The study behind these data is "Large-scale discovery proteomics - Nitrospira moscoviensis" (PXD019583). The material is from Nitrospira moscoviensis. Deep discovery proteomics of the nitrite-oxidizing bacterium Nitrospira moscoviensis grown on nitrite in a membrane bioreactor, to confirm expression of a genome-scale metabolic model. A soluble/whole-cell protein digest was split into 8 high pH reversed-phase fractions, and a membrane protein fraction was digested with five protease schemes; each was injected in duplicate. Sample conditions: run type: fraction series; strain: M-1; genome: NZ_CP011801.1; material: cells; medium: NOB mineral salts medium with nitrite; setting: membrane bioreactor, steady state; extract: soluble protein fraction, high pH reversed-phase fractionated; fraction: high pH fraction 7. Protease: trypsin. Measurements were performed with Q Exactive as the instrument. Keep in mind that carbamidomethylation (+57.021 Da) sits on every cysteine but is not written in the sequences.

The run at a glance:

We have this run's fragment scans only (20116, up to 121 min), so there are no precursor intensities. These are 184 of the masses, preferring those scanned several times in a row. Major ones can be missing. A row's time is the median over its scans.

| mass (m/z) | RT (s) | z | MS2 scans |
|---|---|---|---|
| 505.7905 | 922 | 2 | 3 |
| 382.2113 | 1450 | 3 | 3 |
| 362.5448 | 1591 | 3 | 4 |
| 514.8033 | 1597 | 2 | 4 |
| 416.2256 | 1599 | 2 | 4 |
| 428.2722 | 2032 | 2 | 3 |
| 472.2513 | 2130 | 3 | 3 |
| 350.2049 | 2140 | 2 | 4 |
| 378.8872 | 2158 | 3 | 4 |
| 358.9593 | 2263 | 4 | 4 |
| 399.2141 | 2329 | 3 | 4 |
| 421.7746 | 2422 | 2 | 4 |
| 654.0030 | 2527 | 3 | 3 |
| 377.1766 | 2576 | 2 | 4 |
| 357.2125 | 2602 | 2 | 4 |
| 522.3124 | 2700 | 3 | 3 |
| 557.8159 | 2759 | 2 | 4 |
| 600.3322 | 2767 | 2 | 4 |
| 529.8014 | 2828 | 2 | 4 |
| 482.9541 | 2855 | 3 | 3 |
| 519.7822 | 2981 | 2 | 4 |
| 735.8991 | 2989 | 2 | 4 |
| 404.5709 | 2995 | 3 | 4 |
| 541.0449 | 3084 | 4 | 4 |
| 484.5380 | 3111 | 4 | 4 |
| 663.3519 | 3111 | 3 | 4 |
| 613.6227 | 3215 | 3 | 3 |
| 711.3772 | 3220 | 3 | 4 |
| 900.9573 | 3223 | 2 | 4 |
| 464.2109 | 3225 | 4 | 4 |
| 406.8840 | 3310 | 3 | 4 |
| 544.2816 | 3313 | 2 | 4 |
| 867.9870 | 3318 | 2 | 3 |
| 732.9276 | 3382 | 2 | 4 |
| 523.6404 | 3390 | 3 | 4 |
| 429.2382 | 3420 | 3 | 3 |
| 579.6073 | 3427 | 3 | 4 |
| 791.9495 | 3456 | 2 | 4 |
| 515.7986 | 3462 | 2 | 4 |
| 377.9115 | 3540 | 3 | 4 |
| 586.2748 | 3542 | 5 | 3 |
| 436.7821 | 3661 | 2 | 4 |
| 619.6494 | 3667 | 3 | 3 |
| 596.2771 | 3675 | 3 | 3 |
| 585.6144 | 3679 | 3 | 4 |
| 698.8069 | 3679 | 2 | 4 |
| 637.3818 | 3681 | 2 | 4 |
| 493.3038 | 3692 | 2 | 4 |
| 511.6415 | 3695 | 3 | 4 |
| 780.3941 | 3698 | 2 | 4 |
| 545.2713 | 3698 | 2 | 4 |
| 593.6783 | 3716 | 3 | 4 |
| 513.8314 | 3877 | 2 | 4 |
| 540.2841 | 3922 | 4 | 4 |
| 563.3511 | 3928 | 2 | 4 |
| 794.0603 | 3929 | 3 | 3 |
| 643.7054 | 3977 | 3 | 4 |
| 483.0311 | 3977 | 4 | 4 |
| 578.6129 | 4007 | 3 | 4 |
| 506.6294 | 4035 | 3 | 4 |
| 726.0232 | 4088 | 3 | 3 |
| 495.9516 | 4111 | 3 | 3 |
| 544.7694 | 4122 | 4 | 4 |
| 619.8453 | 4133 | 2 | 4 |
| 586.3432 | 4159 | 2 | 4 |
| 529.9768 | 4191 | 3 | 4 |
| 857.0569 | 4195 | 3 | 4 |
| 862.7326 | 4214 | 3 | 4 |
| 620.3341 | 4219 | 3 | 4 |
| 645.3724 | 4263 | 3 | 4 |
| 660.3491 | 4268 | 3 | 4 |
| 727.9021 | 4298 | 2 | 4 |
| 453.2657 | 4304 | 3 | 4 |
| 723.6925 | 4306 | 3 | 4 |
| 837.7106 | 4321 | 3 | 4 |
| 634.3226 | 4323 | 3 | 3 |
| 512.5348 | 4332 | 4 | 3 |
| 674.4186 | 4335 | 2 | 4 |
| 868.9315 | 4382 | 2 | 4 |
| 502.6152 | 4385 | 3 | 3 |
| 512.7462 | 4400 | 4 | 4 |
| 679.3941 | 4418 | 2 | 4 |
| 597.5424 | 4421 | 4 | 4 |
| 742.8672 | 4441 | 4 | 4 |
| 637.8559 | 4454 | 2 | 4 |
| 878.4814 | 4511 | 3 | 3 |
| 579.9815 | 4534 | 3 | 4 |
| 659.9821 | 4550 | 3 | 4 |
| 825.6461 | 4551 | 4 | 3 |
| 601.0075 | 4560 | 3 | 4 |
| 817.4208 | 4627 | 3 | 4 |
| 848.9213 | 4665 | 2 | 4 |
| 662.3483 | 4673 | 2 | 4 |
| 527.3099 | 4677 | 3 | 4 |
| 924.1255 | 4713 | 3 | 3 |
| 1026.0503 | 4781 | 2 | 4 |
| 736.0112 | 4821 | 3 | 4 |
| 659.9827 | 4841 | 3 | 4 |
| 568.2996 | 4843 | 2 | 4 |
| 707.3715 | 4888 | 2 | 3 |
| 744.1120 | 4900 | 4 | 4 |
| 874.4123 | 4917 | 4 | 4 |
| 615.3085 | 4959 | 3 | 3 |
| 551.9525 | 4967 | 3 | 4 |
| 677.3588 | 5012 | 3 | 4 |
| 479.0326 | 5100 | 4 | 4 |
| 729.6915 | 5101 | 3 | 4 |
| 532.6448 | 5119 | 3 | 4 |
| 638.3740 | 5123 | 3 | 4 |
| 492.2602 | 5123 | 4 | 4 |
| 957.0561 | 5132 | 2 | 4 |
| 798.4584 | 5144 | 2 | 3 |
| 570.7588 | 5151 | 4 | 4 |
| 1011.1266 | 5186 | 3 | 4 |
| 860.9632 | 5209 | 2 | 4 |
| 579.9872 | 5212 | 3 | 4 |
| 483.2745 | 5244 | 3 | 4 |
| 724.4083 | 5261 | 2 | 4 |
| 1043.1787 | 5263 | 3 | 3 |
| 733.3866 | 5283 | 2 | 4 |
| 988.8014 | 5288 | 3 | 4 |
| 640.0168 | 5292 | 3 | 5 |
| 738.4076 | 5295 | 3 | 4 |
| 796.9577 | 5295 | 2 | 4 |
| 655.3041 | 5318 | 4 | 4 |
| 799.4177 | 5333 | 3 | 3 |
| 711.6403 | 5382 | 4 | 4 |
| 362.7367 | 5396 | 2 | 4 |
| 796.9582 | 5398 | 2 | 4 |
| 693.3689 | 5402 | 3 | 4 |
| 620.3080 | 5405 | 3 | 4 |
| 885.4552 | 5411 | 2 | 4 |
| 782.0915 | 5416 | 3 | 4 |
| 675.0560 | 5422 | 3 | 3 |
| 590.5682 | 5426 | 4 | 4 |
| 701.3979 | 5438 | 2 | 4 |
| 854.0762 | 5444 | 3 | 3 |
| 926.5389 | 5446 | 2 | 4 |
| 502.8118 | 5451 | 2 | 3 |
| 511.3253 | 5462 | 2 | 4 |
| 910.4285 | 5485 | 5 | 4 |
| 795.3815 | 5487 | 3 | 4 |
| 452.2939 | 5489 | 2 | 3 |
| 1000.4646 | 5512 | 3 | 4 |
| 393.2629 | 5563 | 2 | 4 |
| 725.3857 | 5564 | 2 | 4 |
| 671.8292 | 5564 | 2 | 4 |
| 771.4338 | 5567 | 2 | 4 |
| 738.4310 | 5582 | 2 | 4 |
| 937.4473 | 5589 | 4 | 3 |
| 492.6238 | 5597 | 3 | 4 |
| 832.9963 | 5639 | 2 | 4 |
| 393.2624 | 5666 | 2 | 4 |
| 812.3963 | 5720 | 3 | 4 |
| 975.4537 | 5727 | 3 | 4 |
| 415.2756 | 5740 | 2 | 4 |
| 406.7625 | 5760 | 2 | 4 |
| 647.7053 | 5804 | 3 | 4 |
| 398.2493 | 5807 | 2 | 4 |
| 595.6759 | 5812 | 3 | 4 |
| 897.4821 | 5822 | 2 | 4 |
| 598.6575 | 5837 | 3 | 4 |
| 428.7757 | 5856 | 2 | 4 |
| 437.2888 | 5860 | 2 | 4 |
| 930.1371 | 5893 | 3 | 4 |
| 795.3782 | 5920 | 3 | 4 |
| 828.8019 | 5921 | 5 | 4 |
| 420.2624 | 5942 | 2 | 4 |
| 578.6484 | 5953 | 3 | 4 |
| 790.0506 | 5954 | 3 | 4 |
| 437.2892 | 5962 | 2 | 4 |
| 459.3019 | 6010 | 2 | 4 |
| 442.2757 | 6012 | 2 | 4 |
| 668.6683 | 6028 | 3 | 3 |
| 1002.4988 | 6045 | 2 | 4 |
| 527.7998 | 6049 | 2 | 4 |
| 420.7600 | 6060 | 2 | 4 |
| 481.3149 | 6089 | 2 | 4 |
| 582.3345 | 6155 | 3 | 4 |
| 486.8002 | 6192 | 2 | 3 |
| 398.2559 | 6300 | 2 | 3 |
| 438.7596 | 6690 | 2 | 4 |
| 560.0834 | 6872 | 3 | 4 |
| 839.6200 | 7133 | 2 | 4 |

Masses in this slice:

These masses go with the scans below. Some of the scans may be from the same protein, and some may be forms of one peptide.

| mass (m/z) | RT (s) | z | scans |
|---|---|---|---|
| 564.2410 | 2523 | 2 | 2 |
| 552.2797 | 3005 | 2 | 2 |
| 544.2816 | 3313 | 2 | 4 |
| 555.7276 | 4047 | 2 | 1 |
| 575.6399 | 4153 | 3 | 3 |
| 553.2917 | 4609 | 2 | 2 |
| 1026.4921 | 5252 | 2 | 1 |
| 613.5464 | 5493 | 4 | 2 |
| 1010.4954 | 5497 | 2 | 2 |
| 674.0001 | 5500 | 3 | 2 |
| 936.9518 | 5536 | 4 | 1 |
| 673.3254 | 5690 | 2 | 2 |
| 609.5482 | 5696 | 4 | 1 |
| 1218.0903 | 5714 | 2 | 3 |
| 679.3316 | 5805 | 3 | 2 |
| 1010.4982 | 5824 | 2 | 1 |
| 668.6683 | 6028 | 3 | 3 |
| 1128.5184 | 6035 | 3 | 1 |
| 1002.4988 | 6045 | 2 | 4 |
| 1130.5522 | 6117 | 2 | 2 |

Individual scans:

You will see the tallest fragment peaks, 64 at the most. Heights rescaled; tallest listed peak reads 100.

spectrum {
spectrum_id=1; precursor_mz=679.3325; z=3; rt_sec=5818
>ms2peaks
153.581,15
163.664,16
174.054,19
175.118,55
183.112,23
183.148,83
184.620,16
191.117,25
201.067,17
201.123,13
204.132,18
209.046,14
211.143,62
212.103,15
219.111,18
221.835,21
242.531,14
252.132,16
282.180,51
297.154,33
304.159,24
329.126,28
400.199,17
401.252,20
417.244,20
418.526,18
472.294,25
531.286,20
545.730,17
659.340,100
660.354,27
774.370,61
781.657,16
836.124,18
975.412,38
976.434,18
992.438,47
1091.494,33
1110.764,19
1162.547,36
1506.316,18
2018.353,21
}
Peak identities: {"175.118": "y1+", "282.180": "internal PIA", "304.159": "y2+", "329.126": "b4-H2O+", "417.244": "y3+", "531.286": "y4+", "659.340": "y6+", "774.370": "y7+", "975.412": "y8-NH3+", "992.438": "y8+", "1091.494": "y9+", "1162.547": "y10+"}
Top candidate: AGMSVPIAFAVW(+31.99)DGANIER
Estimated confidence: good, 90%
Could also be: -
Protein: Putative Nitrite oxidoreductase, membrane subunit (NITMOv2_3624, A0A0K2GGE5)

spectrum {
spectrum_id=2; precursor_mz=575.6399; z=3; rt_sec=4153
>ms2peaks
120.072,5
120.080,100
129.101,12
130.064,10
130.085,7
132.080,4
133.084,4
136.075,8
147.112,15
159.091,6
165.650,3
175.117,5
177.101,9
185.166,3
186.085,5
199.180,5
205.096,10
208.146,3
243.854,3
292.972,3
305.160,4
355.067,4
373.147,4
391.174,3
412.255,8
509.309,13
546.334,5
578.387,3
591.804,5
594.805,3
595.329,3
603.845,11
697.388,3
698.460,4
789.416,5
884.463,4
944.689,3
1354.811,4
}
Peak identities: {"120.080": "immonium F", "129.101": "y1-H2O+", "130.085": "y1-NH3+", "147.112": "y1+", "159.091": "immonium W", "177.101": "a2+", "186.085": "internal GQ", "205.096": "b2+", "305.160": "a3+", "373.147": "internal WDA", "412.255": "y4+", "509.309": "y5+", "546.334": "y10++", "595.329": "y11-NH3++", "603.845": "y11++", "789.416": "y14++"}
Top candidate: FGQWDALLREPPPAK
Estimated confidence: firm, 99%
Could also be: -
Protein: Uncharacterized protein (NITMOv2_4828, A0A0K2GJT0)

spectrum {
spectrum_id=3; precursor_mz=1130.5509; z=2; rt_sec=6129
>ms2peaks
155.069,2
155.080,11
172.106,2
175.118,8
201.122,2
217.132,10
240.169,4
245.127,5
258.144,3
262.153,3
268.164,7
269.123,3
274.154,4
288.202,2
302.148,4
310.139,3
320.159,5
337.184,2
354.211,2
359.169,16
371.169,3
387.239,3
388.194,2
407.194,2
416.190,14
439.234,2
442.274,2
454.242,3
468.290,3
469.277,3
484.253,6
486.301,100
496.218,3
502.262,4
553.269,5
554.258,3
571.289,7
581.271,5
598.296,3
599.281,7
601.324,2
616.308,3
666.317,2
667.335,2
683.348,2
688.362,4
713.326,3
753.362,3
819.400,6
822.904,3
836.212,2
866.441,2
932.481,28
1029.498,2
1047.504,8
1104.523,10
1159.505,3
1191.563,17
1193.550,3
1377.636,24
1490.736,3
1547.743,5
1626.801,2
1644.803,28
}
Peak identities: {"155.080": "internal GP", "175.118": "y1+", "201.122": "b2+", "217.132": "internal PF-CO", "245.127": "internal PF", "258.144": "b3+", "268.164": "internal LGP", "269.123": "internal NPG", "288.202": "y2+", "302.148": "internal GPF", "337.184": "b4-H2O+", "359.169": "internal PFN", "416.190": "internal GPFN", "454.242": "internal PGIW", "468.290": "y4-H2O+", "469.277": "y4-NH3+", "484.253": "b5-H2O+", "486.301": "y4+", "502.262": "b5+", "598.296": "b6-H2O+", "599.281": "b6-NH3+", "601.324": "y5+", "616.308": "b6+", "688.362": "y6+", "753.362": "b8-NH3+", "819.400": "y7+", "822.904": "y15++", "866.441": "b9-NH3+", "932.481": "y8+", "1029.498": "y9-H2O+", "1047.504": "y9+", "1104.523": "y10+", "1191.563": "y11+", "1377.636": "y12+", "1490.736": "y13+", "1547.743": "y14+", "1626.801": "y15-H2O+", "1644.803": "y15+"}
Top candidate: SLGPFNPGIWSGN(+0.98)IMSDPTLR
Estimated confidence: firm, 99%
Could also be: -
Protein: Putative Nitrite oxidoreductase, membrane subunit (NITMOv2_3624, A0A0K2GGE5)

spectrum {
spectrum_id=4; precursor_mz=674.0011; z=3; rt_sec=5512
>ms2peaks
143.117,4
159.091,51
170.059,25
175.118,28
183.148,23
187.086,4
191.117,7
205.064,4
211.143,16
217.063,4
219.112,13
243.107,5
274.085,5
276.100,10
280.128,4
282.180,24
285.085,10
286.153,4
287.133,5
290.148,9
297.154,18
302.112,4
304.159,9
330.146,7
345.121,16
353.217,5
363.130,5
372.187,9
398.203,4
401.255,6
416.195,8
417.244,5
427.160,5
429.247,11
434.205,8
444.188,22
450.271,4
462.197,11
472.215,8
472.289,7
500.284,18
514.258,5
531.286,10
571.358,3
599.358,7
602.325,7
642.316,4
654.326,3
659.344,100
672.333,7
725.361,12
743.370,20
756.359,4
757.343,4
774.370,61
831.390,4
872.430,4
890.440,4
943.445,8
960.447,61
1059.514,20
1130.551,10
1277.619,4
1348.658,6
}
Against scan 1, the neutral mass is about 15.99 Da lighter. The peaks in common include scan 1's y1+, y2+, y3+, y4+, y6+ and y7+.
Peak identities: {"159.091": "immonium W", "175.118": "y1+", "183.148": "internal PI-CO", "191.117": "internal AF-CO", "205.064": "internal GM(+15.99)", "211.143": "internal PI", "219.112": "internal AF", "243.107": "internal GAN", "276.100": "b3+", "282.180": "internal PIA", "286.153": "y2-H2O+", "287.133": "y2-NH3+", "290.148": "internal AFA", "302.112": "internal WD", "304.159": "y2+", "345.121": "b4-H2O+", "363.130": "b4+", "398.203": "b5-CH4SO+", "417.244": "y3+", "429.247": "internal PIAF", "434.205": "a5+", "444.188": "b5-H2O+", "462.197": "b5+", "472.215": "y8-NH3++", "500.284": "internal PIAFA", "514.258": "y4-NH3+", "531.286": "y4+", "602.325": "y5+", "642.316": "y6-NH3+", "654.326": "b7-H2O+", "659.344": "y6+", "672.333": "b7+", "725.361": "b8-H2O+", "743.370": "b8+", "756.359": "y7-H2O+", "757.343": "y7-NH3+", "774.370": "y7+", "872.430": "b9-H2O+", "890.440": "b9+", "960.447": "y8+", "1059.514": "y9+", "1130.551": "y10+", "1277.619": "y11+", "1348.658": "y12+"}
Top candidate: AGM(+15.99)SVPIAFAVWDGANIER
Estimated confidence: firm, 99%
Could also be: -
Protein: Putative Nitrite oxidoreductase, membrane subunit (NITMOv2_3624, A0A0K2GGE5)

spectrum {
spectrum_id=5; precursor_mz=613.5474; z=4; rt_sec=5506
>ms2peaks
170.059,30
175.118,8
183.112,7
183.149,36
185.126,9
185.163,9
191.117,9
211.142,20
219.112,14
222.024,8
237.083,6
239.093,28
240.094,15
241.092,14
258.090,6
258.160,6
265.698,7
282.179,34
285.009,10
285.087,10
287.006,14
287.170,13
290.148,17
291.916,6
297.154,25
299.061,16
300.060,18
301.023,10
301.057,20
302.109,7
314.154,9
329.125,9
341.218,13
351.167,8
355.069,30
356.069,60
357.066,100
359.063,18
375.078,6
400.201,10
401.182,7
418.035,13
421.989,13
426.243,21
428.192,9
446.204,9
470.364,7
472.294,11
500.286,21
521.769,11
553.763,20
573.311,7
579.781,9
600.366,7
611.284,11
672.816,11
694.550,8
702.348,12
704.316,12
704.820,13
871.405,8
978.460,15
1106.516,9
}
Peak identities: {"287.170": "y3-CH4SO+", "329.125": "b4-H2O+", "351.167": "y3+", "428.192": "b5-H2O+", "446.204": "b5+", "553.763": "y10++", "702.348": "y19+++", "704.316": "y12++", "704.820": "y12++ isotope", "978.460": "y8+", "1106.516": "y10+"}
Top candidate: AGMSVPIAFAVWDGANIERN(+0.98)GM(+15.99)K
Estimated confidence: fair, 80%
Could also be: AGMSVPIAFAVWDGAN(+0.98)IERNGM(+15.99)K - speculative, 10%
The doubt is over which residue is modified.
Protein: Putative Nitrite oxidoreductase, membrane subunit (NITMOv2_3624, A0A0K2GGE5)

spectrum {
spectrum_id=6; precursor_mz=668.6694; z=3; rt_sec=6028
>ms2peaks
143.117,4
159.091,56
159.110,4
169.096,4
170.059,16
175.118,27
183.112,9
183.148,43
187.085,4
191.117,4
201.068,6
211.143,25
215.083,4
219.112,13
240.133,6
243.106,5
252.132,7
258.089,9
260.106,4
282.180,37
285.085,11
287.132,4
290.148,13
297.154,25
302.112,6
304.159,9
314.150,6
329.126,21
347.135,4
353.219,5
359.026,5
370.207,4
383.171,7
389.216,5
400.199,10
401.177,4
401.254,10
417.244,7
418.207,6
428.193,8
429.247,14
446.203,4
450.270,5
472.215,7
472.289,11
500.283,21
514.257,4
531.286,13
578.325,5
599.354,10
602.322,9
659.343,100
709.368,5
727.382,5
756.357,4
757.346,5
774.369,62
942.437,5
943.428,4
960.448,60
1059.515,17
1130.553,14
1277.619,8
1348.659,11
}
Compared with scan 4, this peptide measures about 16.00 Da lighter. Recurring here: scan 4's y5+, y6+, y7+, y8+, y9+, y10+, y11+ and y12+. Moved by the same mass: scan 4's b3+ to 260.106, b4+ to 347.135, b5+ to 446.203, b8+ to 727.382.
Peak identities: {"159.091": "immonium W", "175.118": "y1+", "183.148": "internal PI-CO", "191.117": "internal AF-CO", "211.143": "internal PI", "219.112": "internal AF", "243.106": "internal GAN", "260.106": "b3+", "282.180": "internal PIA", "287.132": "y2-NH3+", "290.148": "internal AFA", "302.112": "internal WD", "304.159": "y2+", "329.126": "b4-H2O+", "347.135": "b4+", "389.216": "internal AFAV", "401.177": "internal VWD", "417.244": "y3+", "418.207": "a5+", "428.193": "b5-H2O+", "429.247": "internal PIAF", "446.203": "b5+", "472.215": "y8-NH3++", "500.283": "internal PIAFA", "514.257": "y4-NH3+", "531.286": "y4+", "599.354": "internal PIAFAV", "602.322": "y5+", "659.343": "y6+", "709.368": "b8-H2O+", "727.382": "b8+", "756.357": "y7-H2O+", "757.346": "y7-NH3+", "774.369": "y7+", "942.437": "y8-H2O+", "943.428": "y8-NH3+", "960.448": "y8+", "1059.515": "y9+", "1130.553": "y10+", "1277.619": "y11+", "1348.659": "y12+"}
Top candidate: AGMSVPIAFAVWDGANIER
Estimated confidence: firm, 99%
Could also be: -
Protein: Putative Nitrite oxidoreductase, membrane subunit (NITMOv2_3624, A0A0K2GGE5)

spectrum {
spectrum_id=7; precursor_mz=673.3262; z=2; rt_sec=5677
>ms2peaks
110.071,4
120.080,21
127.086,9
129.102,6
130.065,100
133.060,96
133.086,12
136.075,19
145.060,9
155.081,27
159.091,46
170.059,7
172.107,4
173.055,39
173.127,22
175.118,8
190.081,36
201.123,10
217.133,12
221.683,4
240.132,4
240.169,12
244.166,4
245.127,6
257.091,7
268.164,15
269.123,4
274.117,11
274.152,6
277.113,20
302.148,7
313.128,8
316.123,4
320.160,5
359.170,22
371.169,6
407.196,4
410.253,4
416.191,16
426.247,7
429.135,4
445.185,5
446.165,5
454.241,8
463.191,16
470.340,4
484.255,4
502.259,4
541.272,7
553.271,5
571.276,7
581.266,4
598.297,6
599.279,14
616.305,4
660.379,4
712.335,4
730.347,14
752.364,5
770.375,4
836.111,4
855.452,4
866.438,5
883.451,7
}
Relative to scan 3, this peptide measures about 914.45 Da lighter. Recurring here: scan 3's b2+, b5+ and b6+. Shifted by that mass: scan 3's y11+ to 277.113 (y3+ here), y12+ to 463.191 (y4+ here), y15+ to 730.347 (y7+ here).
Peak identities: {"120.080": "immonium F", "127.086": "internal GP-CO", "133.060": "y1+", "145.060": "internal SG", "155.081": "internal GP", "159.091": "immonium W", "173.055": "y2-NH3+", "173.127": "a2+", "190.081": "y2+", "201.123": "b2+", "217.133": "internal PF-CO", "240.132": "b3-H2O+", "245.127": "internal PF", "268.164": "internal LGP", "269.123": "internal NPG", "274.117": "internal WS", "277.113": "y3+", "302.148": "internal GPF", "359.170": "internal PFN", "416.191": "internal GPFN", "445.185": "y4-H2O+", "446.165": "y4-NH3+", "454.241": "internal PGIW", "463.191": "y4+", "484.255": "b5-H2O+", "502.259": "b5+", "541.272": "internal PGIWS", "598.297": "b6-H2O+", "599.279": "b6-NH3+", "616.305": "b6+", "712.335": "y7-H2O+", "730.347": "y7+", "752.364": "b8-H2O+", "770.375": "b8+", "866.438": "b9-NH3+", "883.451": "b9+"}
Top candidate: SLGPFNPGIWSGN
Estimated confidence: firm, 99%
Could also be: -
Protein: Putative Nitrite oxidoreductase, membrane subunit (NITMOv2_3624, A0A0K2GGE5)

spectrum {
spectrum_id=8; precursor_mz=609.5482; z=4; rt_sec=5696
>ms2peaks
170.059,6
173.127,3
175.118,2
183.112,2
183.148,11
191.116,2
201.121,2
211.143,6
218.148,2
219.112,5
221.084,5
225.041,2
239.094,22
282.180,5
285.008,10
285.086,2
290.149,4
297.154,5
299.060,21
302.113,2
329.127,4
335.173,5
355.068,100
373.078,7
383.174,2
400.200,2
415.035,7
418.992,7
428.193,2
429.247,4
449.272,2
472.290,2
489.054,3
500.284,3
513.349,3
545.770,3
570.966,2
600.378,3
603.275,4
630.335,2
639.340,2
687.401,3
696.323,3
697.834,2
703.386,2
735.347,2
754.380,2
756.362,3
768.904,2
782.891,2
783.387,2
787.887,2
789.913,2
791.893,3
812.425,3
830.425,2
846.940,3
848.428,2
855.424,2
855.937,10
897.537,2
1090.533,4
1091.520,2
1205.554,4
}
Compared with scan 6, this peptide measures about 431.18 Da heavier. Moved by the same mass: scan 6's y2+ to 735.347 (y6+ here), y3+ to 848.428 (y7+ here), y6+ to 1090.533 (y10+ here), y7+ to 1205.554 (y11+ here).
Peak identities: {"329.127": "b4-H2O+", "335.173": "y3+", "428.193": "b5-H2O+", "545.770": "y10++", "603.275": "y11++", "696.323": "y12++", "735.347": "y6+", "830.425": "y7-H2O+", "848.428": "y7+", "1090.533": "y10+", "1205.554": "y11+"}
Top candidate: AGMSVPIAFAVWDGANIERN(+0.98)GMK
Estimated confidence: good, 85%
Could also be: something else - speculative, 15%
Protein: Putative Nitrite oxidoreductase, membrane subunit (NITMOv2_3624, A0A0K2GGE5)

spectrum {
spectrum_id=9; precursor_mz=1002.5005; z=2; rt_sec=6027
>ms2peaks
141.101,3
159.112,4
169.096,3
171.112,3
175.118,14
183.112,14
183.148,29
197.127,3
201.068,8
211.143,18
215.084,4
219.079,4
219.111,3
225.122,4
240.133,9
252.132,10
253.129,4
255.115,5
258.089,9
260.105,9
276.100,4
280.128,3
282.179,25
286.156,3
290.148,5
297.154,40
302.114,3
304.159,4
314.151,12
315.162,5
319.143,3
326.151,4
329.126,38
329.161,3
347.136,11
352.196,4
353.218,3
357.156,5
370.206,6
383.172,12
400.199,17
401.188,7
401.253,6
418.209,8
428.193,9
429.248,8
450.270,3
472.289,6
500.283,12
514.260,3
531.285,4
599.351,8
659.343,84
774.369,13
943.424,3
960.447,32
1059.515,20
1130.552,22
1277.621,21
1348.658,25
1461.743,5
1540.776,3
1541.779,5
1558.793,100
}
The same neutral mass as scan 6, in a different charge state and at about the same time. The peaks in common include scan 6's y4+, y6+, y7+, y8+, y9+, y10+, y11+ and y12+.
Peak identities: {"171.112": "internal AV", "175.118": "y1+", "183.148": "internal PI-CO", "197.127": "internal VP", "201.068": "internal MS-H2O", "211.143": "internal PI", "219.079": "internal MS", "219.111": "internal AF", "258.089": "internal GMS-H2O", "260.105": "b3+", "276.100": "internal GMS", "282.179": "internal PIA", "290.148": "internal AFA", "302.114": "internal WD", "304.159": "y2+", "319.143": "a4+", "329.126": "b4-H2O+", "347.136": "b4+", "428.193": "b5-H2O+", "429.248": "internal PIAF", "500.283": "internal PIAFA", "514.260": "y4-NH3+", "531.285": "y4+", "599.351": "internal PIAFAV", "659.343": "y6+", "774.369": "y7+", "943.424": "y8-NH3+", "960.447": "y8+", "1059.515": "y9+", "1130.552": "y10+", "1277.621": "y11+", "1348.658": "y12+", "1461.743": "y13+", "1540.776": "y14-H2O+", "1541.779": "y14-NH3+", "1558.793": "y14+"}
Top candidate: AGMSVPIAFAVWDGANIER
Estimated confidence: firm, 99%
Could also be: -
Protein: Putative Nitrite oxidoreductase, membrane subunit (NITMOv2_3624, A0A0K2GGE5)

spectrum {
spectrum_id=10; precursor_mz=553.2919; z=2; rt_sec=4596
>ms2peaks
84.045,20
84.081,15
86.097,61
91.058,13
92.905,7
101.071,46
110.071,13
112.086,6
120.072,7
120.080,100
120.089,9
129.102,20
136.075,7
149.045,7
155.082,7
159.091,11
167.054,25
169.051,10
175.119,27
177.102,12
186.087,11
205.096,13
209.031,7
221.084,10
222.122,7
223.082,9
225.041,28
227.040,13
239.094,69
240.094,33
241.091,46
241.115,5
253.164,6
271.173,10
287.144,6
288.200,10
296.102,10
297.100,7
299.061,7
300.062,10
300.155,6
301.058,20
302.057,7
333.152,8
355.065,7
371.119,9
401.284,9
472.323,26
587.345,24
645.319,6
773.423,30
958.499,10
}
Peak identities: {"84.045": "immonium Q-NH3", "86.097": "immonium L/I", "101.071": "immonium Q", "112.086": "immonium R-NH3", "120.080": "immonium F", "159.091": "immonium W", "175.119": "y1+", "177.102": "a2+", "205.096": "b2+", "271.173": "y2-NH3+", "288.200": "y2+", "333.152": "b3+", "401.284": "y3+", "472.323": "y4+", "587.345": "y5+", "773.423": "y6+", "958.499": "y8+"}
Top candidate: FGQWDALLR
Estimated confidence: firm, 99%
Could also be: -
Protein: Uncharacterized protein (NITMOv2_4828, A0A0K2GJT0)

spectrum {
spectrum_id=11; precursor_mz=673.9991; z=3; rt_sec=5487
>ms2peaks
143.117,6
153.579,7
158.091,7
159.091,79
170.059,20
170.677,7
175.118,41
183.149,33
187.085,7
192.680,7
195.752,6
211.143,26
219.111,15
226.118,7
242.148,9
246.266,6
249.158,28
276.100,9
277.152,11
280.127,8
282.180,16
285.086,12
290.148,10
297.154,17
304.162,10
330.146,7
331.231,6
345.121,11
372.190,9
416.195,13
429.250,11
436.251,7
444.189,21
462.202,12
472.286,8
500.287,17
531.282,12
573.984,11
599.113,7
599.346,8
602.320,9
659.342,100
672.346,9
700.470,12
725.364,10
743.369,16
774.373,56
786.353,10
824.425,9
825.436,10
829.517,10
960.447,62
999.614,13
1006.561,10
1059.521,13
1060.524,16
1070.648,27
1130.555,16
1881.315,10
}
The same precursor as scan 4 and at about the same time. The peaks in common include that scan's y2+, y4+, y5+, y6+, y7+, y8+, y9+ and y10+.
Peak identities: {"158.091": "y1-NH3+", "159.091": "immonium W", "175.118": "y1+", "183.149": "internal PI-CO", "211.143": "internal PI", "219.111": "internal AF", "276.100": "b3+", "282.180": "internal PIA", "290.148": "internal AFA", "304.162": "y2+", "345.121": "b4-H2O+", "429.250": "internal PIAF", "444.189": "b5-H2O+", "462.202": "b5+", "500.287": "internal PIAFA", "531.282": "y4+", "602.320": "y5+", "659.342": "y6+", "672.346": "b7+", "725.364": "b8-H2O+", "743.369": "b8+", "774.373": "y7+", "960.447": "y8+", "1059.521": "y9+", "1060.524": "b11+", "1130.555": "y10+"}
Top candidate: AGM(+15.99)SVPIAFAVWDGANIER
Estimated confidence: firm, 99%
Could also be: -
Protein: Putative Nitrite oxidoreductase, membrane subunit (NITMOv2_3624, A0A0K2GGE5)

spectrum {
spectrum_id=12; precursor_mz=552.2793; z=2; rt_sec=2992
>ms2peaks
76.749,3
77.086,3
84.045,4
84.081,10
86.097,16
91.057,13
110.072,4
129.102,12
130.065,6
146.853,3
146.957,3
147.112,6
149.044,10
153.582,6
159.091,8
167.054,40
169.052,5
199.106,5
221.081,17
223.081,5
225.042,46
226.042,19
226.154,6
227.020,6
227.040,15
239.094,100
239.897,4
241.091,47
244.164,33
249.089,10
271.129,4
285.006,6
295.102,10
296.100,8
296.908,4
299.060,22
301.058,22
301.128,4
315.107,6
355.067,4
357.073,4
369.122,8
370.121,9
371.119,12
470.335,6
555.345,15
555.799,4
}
Peak identities: {"84.081": "immonium K-NH3", "86.097": "immonium L/I", "129.102": "y1-H2O+", "147.112": "y1+", "159.091": "immonium W", "226.154": "y2-H2O+", "244.164": "y2+", "249.089": "b2+", "555.345": "y5+"}
Top candidate: M(+15.99)TNWPTLPK
Estimated confidence: good, 90%
Could also be: -
Protein: Glutaredoxin (grxD, A0A0K2GHQ0)

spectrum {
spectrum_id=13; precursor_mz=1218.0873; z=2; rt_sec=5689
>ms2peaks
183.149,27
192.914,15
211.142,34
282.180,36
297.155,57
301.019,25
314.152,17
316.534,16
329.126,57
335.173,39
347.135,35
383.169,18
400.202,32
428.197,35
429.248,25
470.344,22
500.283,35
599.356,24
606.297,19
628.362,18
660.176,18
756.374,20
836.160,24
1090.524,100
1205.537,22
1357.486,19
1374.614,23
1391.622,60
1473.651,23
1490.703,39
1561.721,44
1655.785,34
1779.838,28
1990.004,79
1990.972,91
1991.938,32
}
The same neutral mass as scan 8, in a different charge state and at about the same time. Recurring here: scan 8's y3+, y10+ and y11+.
Peak identities: {"183.149": "internal PI-CO", "211.142": "internal PI", "282.180": "internal PIA", "329.126": "b4-H2O+", "335.173": "y3+", "347.135": "b4+", "428.197": "b5-H2O+", "429.248": "internal PIAF", "500.283": "internal PIAFA", "606.297": "y5+", "1090.524": "y10+", "1205.537": "y11+", "1374.614": "y12-NH3+", "1391.622": "y12+", "1473.651": "y13-NH3+", "1490.703": "y13+", "1561.721": "y14+", "1779.838": "y16+", "1990.004": "y18+"}
Top candidate: AGMSVPIAFAVWDGANIERN(+0.98)GMK
Estimated confidence: good, 85%
Could also be: AGMSVPIAFAVWDGANIER(+0.98)NGMK - speculative, 5%
The doubt is over which residue is modified.
Protein: Putative Nitrite oxidoreductase, membrane subunit (NITMOv2_3624, A0A0K2GGE5)

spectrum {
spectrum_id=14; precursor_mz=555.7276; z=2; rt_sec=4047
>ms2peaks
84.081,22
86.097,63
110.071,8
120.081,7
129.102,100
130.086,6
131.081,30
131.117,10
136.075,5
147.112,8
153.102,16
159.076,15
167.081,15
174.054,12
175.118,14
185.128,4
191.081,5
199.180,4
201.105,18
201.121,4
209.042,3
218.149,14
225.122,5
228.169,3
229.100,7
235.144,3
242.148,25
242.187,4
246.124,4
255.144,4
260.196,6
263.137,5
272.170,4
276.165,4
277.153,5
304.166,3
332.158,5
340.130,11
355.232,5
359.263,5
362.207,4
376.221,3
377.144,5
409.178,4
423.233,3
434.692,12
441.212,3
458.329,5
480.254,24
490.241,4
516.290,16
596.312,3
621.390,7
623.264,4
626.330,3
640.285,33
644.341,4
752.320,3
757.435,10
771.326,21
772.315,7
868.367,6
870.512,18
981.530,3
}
Peak identities: {"120.081": "immonium F", "175.118": "y1+", "276.165": "y2+", "340.130": "b3+", "423.233": "y3+", "434.692": "y7++", "480.254": "y4+", "623.264": "y5-NH3+", "640.285": "y5+", "771.326": "y6+", "868.367": "y7+"}
Top candidate: (-17.03)-QMPMCGFTR
Estimated confidence: firm, 99%
Could also be: -
Protein: Glutaredoxin (grxD, A0A0K2GHQ0)
Probably mixed in: LQLLQPFPR/2 at m/z 556.33, with b2+ 242.148, y2+ 272.170, b3+ 355.232, y4+ 516.290, y6+ 757.435, y7+ 870.512

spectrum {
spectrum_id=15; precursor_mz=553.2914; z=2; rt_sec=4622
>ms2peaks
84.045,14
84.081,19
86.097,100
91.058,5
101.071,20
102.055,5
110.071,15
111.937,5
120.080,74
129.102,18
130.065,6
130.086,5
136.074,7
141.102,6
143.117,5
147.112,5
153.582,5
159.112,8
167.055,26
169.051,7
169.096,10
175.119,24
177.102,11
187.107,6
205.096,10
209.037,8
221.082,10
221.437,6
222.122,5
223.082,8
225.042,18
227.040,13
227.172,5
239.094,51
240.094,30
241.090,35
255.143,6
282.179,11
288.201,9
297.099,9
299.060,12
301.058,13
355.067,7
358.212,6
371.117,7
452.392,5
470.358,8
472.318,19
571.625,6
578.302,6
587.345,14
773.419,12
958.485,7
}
Same precursor as scan 10 and at about the same time. The peaks in common include scan 10's b2+, y1+, y2+, y4+, y5+, y6+ and y8+.
Peak identities: {"84.045": "immonium Q-NH3", "86.097": "immonium L/I", "101.071": "immonium Q", "120.080": "immonium F", "175.119": "y1+", "177.102": "a2+", "205.096": "b2+", "288.201": "y2+", "472.318": "y4+", "587.345": "y5+", "773.419": "y6+", "958.485": "y8+"}
Top candidate: FGQWDALLR
Estimated confidence: firm, 99%
Could also be: -
Protein: Uncharacterized protein (NITMOv2_4828, A0A0K2GJT0)

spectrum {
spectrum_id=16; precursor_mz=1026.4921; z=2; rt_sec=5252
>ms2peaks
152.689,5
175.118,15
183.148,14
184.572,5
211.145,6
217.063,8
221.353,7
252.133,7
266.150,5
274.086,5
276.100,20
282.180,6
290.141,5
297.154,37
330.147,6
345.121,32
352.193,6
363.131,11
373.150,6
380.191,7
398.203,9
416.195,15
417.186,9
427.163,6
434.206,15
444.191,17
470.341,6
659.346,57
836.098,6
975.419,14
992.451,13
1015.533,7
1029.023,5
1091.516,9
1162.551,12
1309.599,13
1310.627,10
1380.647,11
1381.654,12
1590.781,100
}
Compared with scan 1, the neutral mass is about 15.99 Da heavier. The peaks in common include that scan's y1+, y6+, y8+, y9+ and y10+.
Peak identities: {"175.118": "y1+", "183.148": "internal PI-CO", "211.145": "internal PI", "276.100": "b3+", "282.180": "internal PIA", "345.121": "b4-H2O+", "363.131": "b4+", "398.203": "b5-CH4SO+", "444.191": "b5-H2O+", "659.346": "y6+", "975.419": "y8-NH3+", "992.451": "y8+", "1091.516": "y9+", "1162.551": "y10+", "1309.599": "y11+", "1380.647": "y12+", "1381.654": "y12+ isotope", "1590.781": "y14+"}
Top candidate: AGM(+15.99)SVPIAFAVW(+31.99)DGANIER
Estimated confidence: good, 90%
Could also be: -
Protein: Putative Nitrite oxidoreductase, membrane subunit (NITMOv2_3624, A0A0K2GGE5)

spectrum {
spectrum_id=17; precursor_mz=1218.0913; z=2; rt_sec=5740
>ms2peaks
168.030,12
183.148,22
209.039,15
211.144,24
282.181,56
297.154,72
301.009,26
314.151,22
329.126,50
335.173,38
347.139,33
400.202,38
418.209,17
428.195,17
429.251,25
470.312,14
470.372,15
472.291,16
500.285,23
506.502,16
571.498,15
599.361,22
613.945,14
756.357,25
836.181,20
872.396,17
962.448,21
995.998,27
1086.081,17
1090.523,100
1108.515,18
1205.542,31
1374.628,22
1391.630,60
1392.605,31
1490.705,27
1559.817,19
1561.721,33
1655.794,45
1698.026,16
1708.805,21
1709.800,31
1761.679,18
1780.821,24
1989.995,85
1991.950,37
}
The same neutral mass as scan 8, in a different charge state. Recurring here: that scan's y3+, y10+ and y11+.
Peak identities: {"282.181": "internal PIA", "329.126": "b4-H2O+", "335.173": "y3+", "347.139": "b4+", "428.195": "b5-H2O+", "429.251": "internal PIAF", "500.285": "internal PIAFA", "962.448": "y8+", "1090.523": "y10+", "1205.542": "y11+", "1374.628": "y12-NH3+", "1391.630": "y12+", "1490.705": "y13+", "1561.721": "y14+", "1708.805": "y15+", "1709.800": "y15+ isotope", "1989.995": "y18+"}
Top candidate: AGMSVPIAFAVWDGANIERN(+0.98)GMK
Estimated confidence: good, 90%
Could also be: -
Protein: Putative Nitrite oxidoreductase, membrane subunit (NITMOv2_3624, A0A0K2GGE5)

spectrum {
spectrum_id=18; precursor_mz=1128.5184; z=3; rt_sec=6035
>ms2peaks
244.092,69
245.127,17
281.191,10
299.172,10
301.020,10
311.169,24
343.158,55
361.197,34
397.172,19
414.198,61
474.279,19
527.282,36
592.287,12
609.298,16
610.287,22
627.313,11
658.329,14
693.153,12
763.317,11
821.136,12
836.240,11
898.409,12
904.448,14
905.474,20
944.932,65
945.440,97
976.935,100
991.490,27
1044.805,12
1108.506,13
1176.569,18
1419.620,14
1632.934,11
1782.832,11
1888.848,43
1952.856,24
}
Peak identities: {"244.092": "b2+", "245.127": "internal FP", "299.172": "internal QVA", "311.169": "internal PVN", "343.158": "b3+", "361.197": "y2+", "397.172": "b4-NH3+", "414.198": "b4+", "474.279": "y3+", "527.282": "b5+", "658.329": "b6+", "904.448": "y8+", "944.932": "y17-CH4SO++", "945.440": "y17-CH4SO++ isotope", "976.935": "y17++", "991.490": "y9+", "1176.569": "y11+", "1952.856": "y17+"}
Top candidate: DQVAIMFPVNTSGAPPFQCM(+15.99)GQSGGTTNIWR
Estimated confidence: good, 90%
Could also be: -
Protein: Putative Nitrite oxidoreductase, membrane subunit (NITMOv2_3624, A0A0K2GGE5)

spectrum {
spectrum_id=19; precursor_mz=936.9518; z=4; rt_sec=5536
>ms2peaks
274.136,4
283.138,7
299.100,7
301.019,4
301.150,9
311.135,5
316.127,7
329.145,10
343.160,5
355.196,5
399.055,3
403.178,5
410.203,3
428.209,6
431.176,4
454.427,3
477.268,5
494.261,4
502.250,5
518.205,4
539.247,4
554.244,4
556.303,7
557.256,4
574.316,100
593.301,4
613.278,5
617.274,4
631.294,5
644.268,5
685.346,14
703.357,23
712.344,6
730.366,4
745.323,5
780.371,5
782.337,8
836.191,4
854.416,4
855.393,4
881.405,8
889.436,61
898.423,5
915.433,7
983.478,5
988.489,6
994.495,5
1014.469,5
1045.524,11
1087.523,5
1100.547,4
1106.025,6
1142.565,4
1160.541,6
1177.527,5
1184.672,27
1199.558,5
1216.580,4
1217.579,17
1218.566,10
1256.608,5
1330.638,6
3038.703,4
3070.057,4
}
Peak identities: {"274.136": "b3+", "283.138": "internal TQA-H2O", "301.150": "internal TQA", "316.127": "internal WE", "329.145": "internal GN(+0.98)GV", "343.160": "internal DLN", "355.196": "b4-H2O+", "403.178": "internal SSVE", "428.209": "internal PSGSV", "431.176": "internal SVED", "477.268": "y5+", "502.250": "b5+", "556.303": "y6-H2O+", "574.316": "y6+", "617.274": "b6+", "685.346": "y7-H2O+", "703.357": "y7+", "712.344": "b7-H2O+", "730.366": "b7+", "889.436": "y8+", "898.423": "b9-NH3+", "915.433": "b9+", "988.489": "y9+", "1045.524": "y10+", "1106.025": "y21++", "1142.565": "y11-H2O+", "1160.541": "y11+", "1199.558": "y12-H2O+", "1217.579": "y12+", "1256.608": "y24++", "1330.638": "y13+"}
Top candidate: VSSVEDLNANGFSTLTTQAHQDVIGN(+0.98)GVWEPSGSVK
Estimated confidence: good, 90%
Could also be: -
Protein: Putative Nitrite oxidoreductase, membrane subunit (NITMOv2_3624, A0A0K2GGE5)

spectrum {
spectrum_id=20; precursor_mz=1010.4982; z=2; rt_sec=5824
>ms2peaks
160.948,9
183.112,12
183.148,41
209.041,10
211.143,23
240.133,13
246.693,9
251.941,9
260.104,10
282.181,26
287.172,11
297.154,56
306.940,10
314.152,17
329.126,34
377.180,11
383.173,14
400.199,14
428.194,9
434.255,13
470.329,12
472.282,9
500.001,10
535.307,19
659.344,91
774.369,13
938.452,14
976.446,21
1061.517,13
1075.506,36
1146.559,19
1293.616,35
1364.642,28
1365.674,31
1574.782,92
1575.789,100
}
Compared with scan 9, the neutral mass is about 16.00 Da heavier. Shared peaks include that scan's b3+, y6+ and y7+. Moved by the same mass: that scan's y8+ to 976.446, y9+ to 1075.506, y10+ to 1146.559, y11+ to 1293.616, y12+ to 1364.642.
Peak identities: {"183.148": "internal PI-CO", "211.143": "internal PI", "260.104": "b3+", "282.181": "internal PIA", "329.126": "b4-H2O+", "428.194": "b5-H2O+", "659.344": "y6+", "774.369": "y7+", "976.446": "y8+", "1075.506": "y9+", "1146.559": "y10+", "1293.616": "y11+", "1364.642": "y12+", "1574.782": "y14+", "1575.789": "y14+ isotope"}
Top candidate: AGMSVPIAFAVW(+15.99)DGANIER
Estimated confidence: good, 90%
Could also be: -
Protein: Putative Nitrite oxidoreductase, membrane subunit (NITMOv2_3624, A0A0K2GGE5)

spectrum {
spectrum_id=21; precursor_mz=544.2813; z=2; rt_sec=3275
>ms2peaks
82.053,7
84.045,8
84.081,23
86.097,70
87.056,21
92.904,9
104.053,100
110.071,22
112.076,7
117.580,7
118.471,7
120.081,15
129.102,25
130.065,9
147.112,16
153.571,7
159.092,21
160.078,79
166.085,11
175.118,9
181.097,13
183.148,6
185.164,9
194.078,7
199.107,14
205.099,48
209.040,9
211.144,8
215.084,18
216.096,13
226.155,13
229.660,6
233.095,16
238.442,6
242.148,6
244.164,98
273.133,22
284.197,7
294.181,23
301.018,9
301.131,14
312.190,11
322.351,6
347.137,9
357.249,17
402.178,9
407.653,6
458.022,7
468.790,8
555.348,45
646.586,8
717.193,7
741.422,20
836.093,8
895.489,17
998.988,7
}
Relative to scan 12, the neutral mass is about 16.00 Da lighter. Shared peaks include scan 12's y1+, y2+ and y5+. Shifted by that mass: that scan's b2+ to 233.095.
Peak identities: {"84.081": "immonium K-NH3", "86.097": "immonium L/I", "87.056": "immonium N", "104.053": "immonium M", "129.102": "y1-H2O+", "147.112": "y1+", "159.092": "immonium W", "181.097": "internal PT-H2O", "183.148": "internal LP-CO", "199.107": "internal PT", "205.099": "a2+", "211.144": "internal LP", "215.084": "b2-H2O+", "216.096": "internal TN", "226.155": "y2-H2O+", "233.095": "b2+", "244.164": "y2+", "273.133": "internal NW-CO", "294.181": "internal PTL-H2O", "301.131": "internal NW", "312.190": "internal PTL", "347.137": "b3+", "357.249": "y3+", "402.178": "internal TNW", "555.348": "y5+", "741.422": "y6+"}
Top candidate: MTNWPTLPK
Estimated confidence: firm, 99%
Could also be: -
Protein: Glutaredoxin (grxD, A0A0K2GHQ0)

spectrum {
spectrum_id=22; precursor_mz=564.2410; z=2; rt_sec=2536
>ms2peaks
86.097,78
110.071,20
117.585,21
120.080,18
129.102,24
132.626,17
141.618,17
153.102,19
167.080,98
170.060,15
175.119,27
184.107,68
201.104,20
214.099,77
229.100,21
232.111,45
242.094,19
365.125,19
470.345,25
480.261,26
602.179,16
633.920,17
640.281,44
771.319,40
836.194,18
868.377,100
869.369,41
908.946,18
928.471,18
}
Relative to scan 14, the neutral mass is about 17.03 Da heavier. Recurring here: scan 14's y1+, y4+, y5+, y6+ and y7+.
Peak identities: {"120.080": "immonium F", "175.119": "y1+", "232.111": "a2+", "242.094": "b2-H2O+", "365.125": "internal CGF", "480.261": "y4+", "640.281": "y5+", "771.319": "y6+", "868.377": "y7+"}
Top candidate: QMPMCGFTR
Estimated confidence: firm, 99%
Could also be: -
Protein: Glutaredoxin (grxD, A0A0K2GHQ0)

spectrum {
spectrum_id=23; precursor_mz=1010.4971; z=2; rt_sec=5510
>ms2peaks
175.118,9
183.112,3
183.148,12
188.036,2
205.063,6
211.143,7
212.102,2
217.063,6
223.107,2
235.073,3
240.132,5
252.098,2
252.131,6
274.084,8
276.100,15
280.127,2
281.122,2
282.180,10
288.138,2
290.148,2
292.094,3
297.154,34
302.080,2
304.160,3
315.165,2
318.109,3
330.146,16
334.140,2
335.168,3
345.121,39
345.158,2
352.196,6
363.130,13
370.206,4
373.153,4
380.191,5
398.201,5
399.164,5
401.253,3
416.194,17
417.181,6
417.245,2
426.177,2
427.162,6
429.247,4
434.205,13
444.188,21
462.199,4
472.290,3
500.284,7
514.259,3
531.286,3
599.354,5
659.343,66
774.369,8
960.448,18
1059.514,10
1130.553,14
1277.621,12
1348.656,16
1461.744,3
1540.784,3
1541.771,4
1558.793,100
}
Same neutral mass as scan 4, in a different charge state and at about the same time. Shared peaks include that scan's y4+, y6+, y7+, y8+, y9+, y10+, y11+ and y12+.
Peak identities: {"175.118": "y1+", "183.148": "internal PI-CO", "205.063": "internal GM(+15.99)", "211.143": "internal PI", "212.102": "b3-CH4SO+", "217.063": "internal M(+15.99)S-H2O", "235.073": "internal M(+15.99)S", "274.084": "internal GM(+15.99)S-H2O", "276.100": "b3+", "282.180": "internal PIA", "290.148": "internal AFA", "292.094": "internal GM(+15.99)S", "304.160": "y2+", "334.140": "internal M(+15.99)SV", "345.121": "b4-H2O+", "363.130": "b4+", "398.201": "b5-CH4SO+", "417.245": "y3+", "429.247": "internal PIAF", "434.205": "a5+", "444.188": "b5-H2O+", "462.199": "b5+", "500.284": "internal PIAFA", "514.259": "y4-NH3+", "531.286": "y4+", "599.354": "internal PIAFAV", "659.343": "y6+", "774.369": "y7+", "960.448": "y8+", "1059.514": "y9+", "1130.553": "y10+", "1277.621": "y11+", "1348.656": "y12+", "1461.744": "y13+", "1540.784": "y14-H2O+", "1541.771": "y14-NH3+", "1558.793": "y14+"}
Top candidate: AGM(+15.99)SVPIAFAVWDGANIER
Estimated confidence: firm, 99%
Could also be: -
Protein: Putative Nitrite oxidoreductase, membrane subunit (NITMOv2_3624, A0A0K2GGE5)

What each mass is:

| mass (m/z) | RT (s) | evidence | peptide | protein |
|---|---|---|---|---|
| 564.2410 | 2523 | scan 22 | QMPMCGFTR | grxD |
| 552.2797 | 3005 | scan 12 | M(+15.99)TNWPTLPK | grxD |
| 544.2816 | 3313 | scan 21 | MTNWPTLPK | grxD |
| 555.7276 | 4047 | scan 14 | (-17.03)-QMPMCGFTR | grxD |
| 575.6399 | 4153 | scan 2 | FGQWDALLREPPPAK | Uncharacterized protein (A0A0K2GJT0) |
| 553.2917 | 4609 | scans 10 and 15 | FGQWDALLR | Uncharacterized protein (A0A0K2GJT0) |
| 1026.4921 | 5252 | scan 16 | AGM(+15.99)SVPIAFAVW(+31.99)DGANIER | Putative Nitrite oxidoreductase, membrane subunit (A0A0K2GGE5) |
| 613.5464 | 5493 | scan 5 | AGMSVPIAFAVWDGANIERN(+0.98)GM(+15.99)K (site uncertain) | Putative Nitrite oxidoreductase, membrane subunit (A0A0K2GGE5) |
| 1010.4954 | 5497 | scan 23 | AGM(+15.99)SVPIAFAVWDGANIER | Putative Nitrite oxidoreductase, membrane subunit (A0A0K2GGE5) |
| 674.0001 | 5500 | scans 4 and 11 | AGM(+15.99)SVPIAFAVWDGANIER | Putative Nitrite oxidoreductase, membrane subunit (A0A0K2GGE5) |
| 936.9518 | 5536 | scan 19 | VSSVEDLNANGFSTLTTQAHQDVIGN(+0.98)GVWEPSGSVK | Putative Nitrite oxidoreductase, membrane subunit (A0A0K2GGE5) |
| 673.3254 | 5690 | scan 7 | SLGPFNPGIWSGN | Putative Nitrite oxidoreductase, membrane subunit (A0A0K2GGE5) |
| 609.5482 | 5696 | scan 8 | AGMSVPIAFAVWDGANIERN(+0.98)GMK | Putative Nitrite oxidoreductase, membrane subunit (A0A0K2GGE5) |
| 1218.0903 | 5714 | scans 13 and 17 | AGMSVPIAFAVWDGANIERN(+0.98)GMK | Putative Nitrite oxidoreductase, membrane subunit (A0A0K2GGE5) |
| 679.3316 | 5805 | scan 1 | AGMSVPIAFAVW(+31.99)DGANIER | Putative Nitrite oxidoreductase, membrane subunit (A0A0K2GGE5) |
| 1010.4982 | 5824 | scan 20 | AGMSVPIAFAVW(+15.99)DGANIER | Putative Nitrite oxidoreductase, membrane subunit (A0A0K2GGE5) |
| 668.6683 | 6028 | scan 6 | AGMSVPIAFAVWDGANIER | Putative Nitrite oxidoreductase, membrane subunit (A0A0K2GGE5) |
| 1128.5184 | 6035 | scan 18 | DQVAIMFPVNTSGAPPFQCM(+15.99)GQSGGTTNIWR | Putative Nitrite oxidoreductase, membrane subunit (A0A0K2GGE5) |
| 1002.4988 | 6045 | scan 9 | AGMSVPIAFAVWDGANIER | Putative Nitrite oxidoreductase, membrane subunit (A0A0K2GGE5) |
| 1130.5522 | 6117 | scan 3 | SLGPFNPGIWSGN(+0.98)IMSDPTLR | Putative Nitrite oxidoreductase, membrane subunit (A0A0K2GGE5) |

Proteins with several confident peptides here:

- Scans 1, 3, 4, 5, 6, 7, 8, 9, 11, 13, 16, 17, 18, 19, 20 and 23: 6 peptides of Putative Nitrite oxidoreductase, membrane subunit (NITMOv2_3624, A0A0K2GGE5). These scans cover residues 121-151, 199-255 and 284-306 of its 316 residues.
- Scans 2, 10 and 15: 2 peptides of Uncharacterized protein (NITMOv2_4828, A0A0K2GJT0). These scans cover residues 385-399 of its 575 residues.
- Scans 12, 14, 21 and 22: 2 peptides of Glutaredoxin (grxD, A0A0K2GHQ0). These scans cover residues 27-35 and 66-74 of its 107 residues.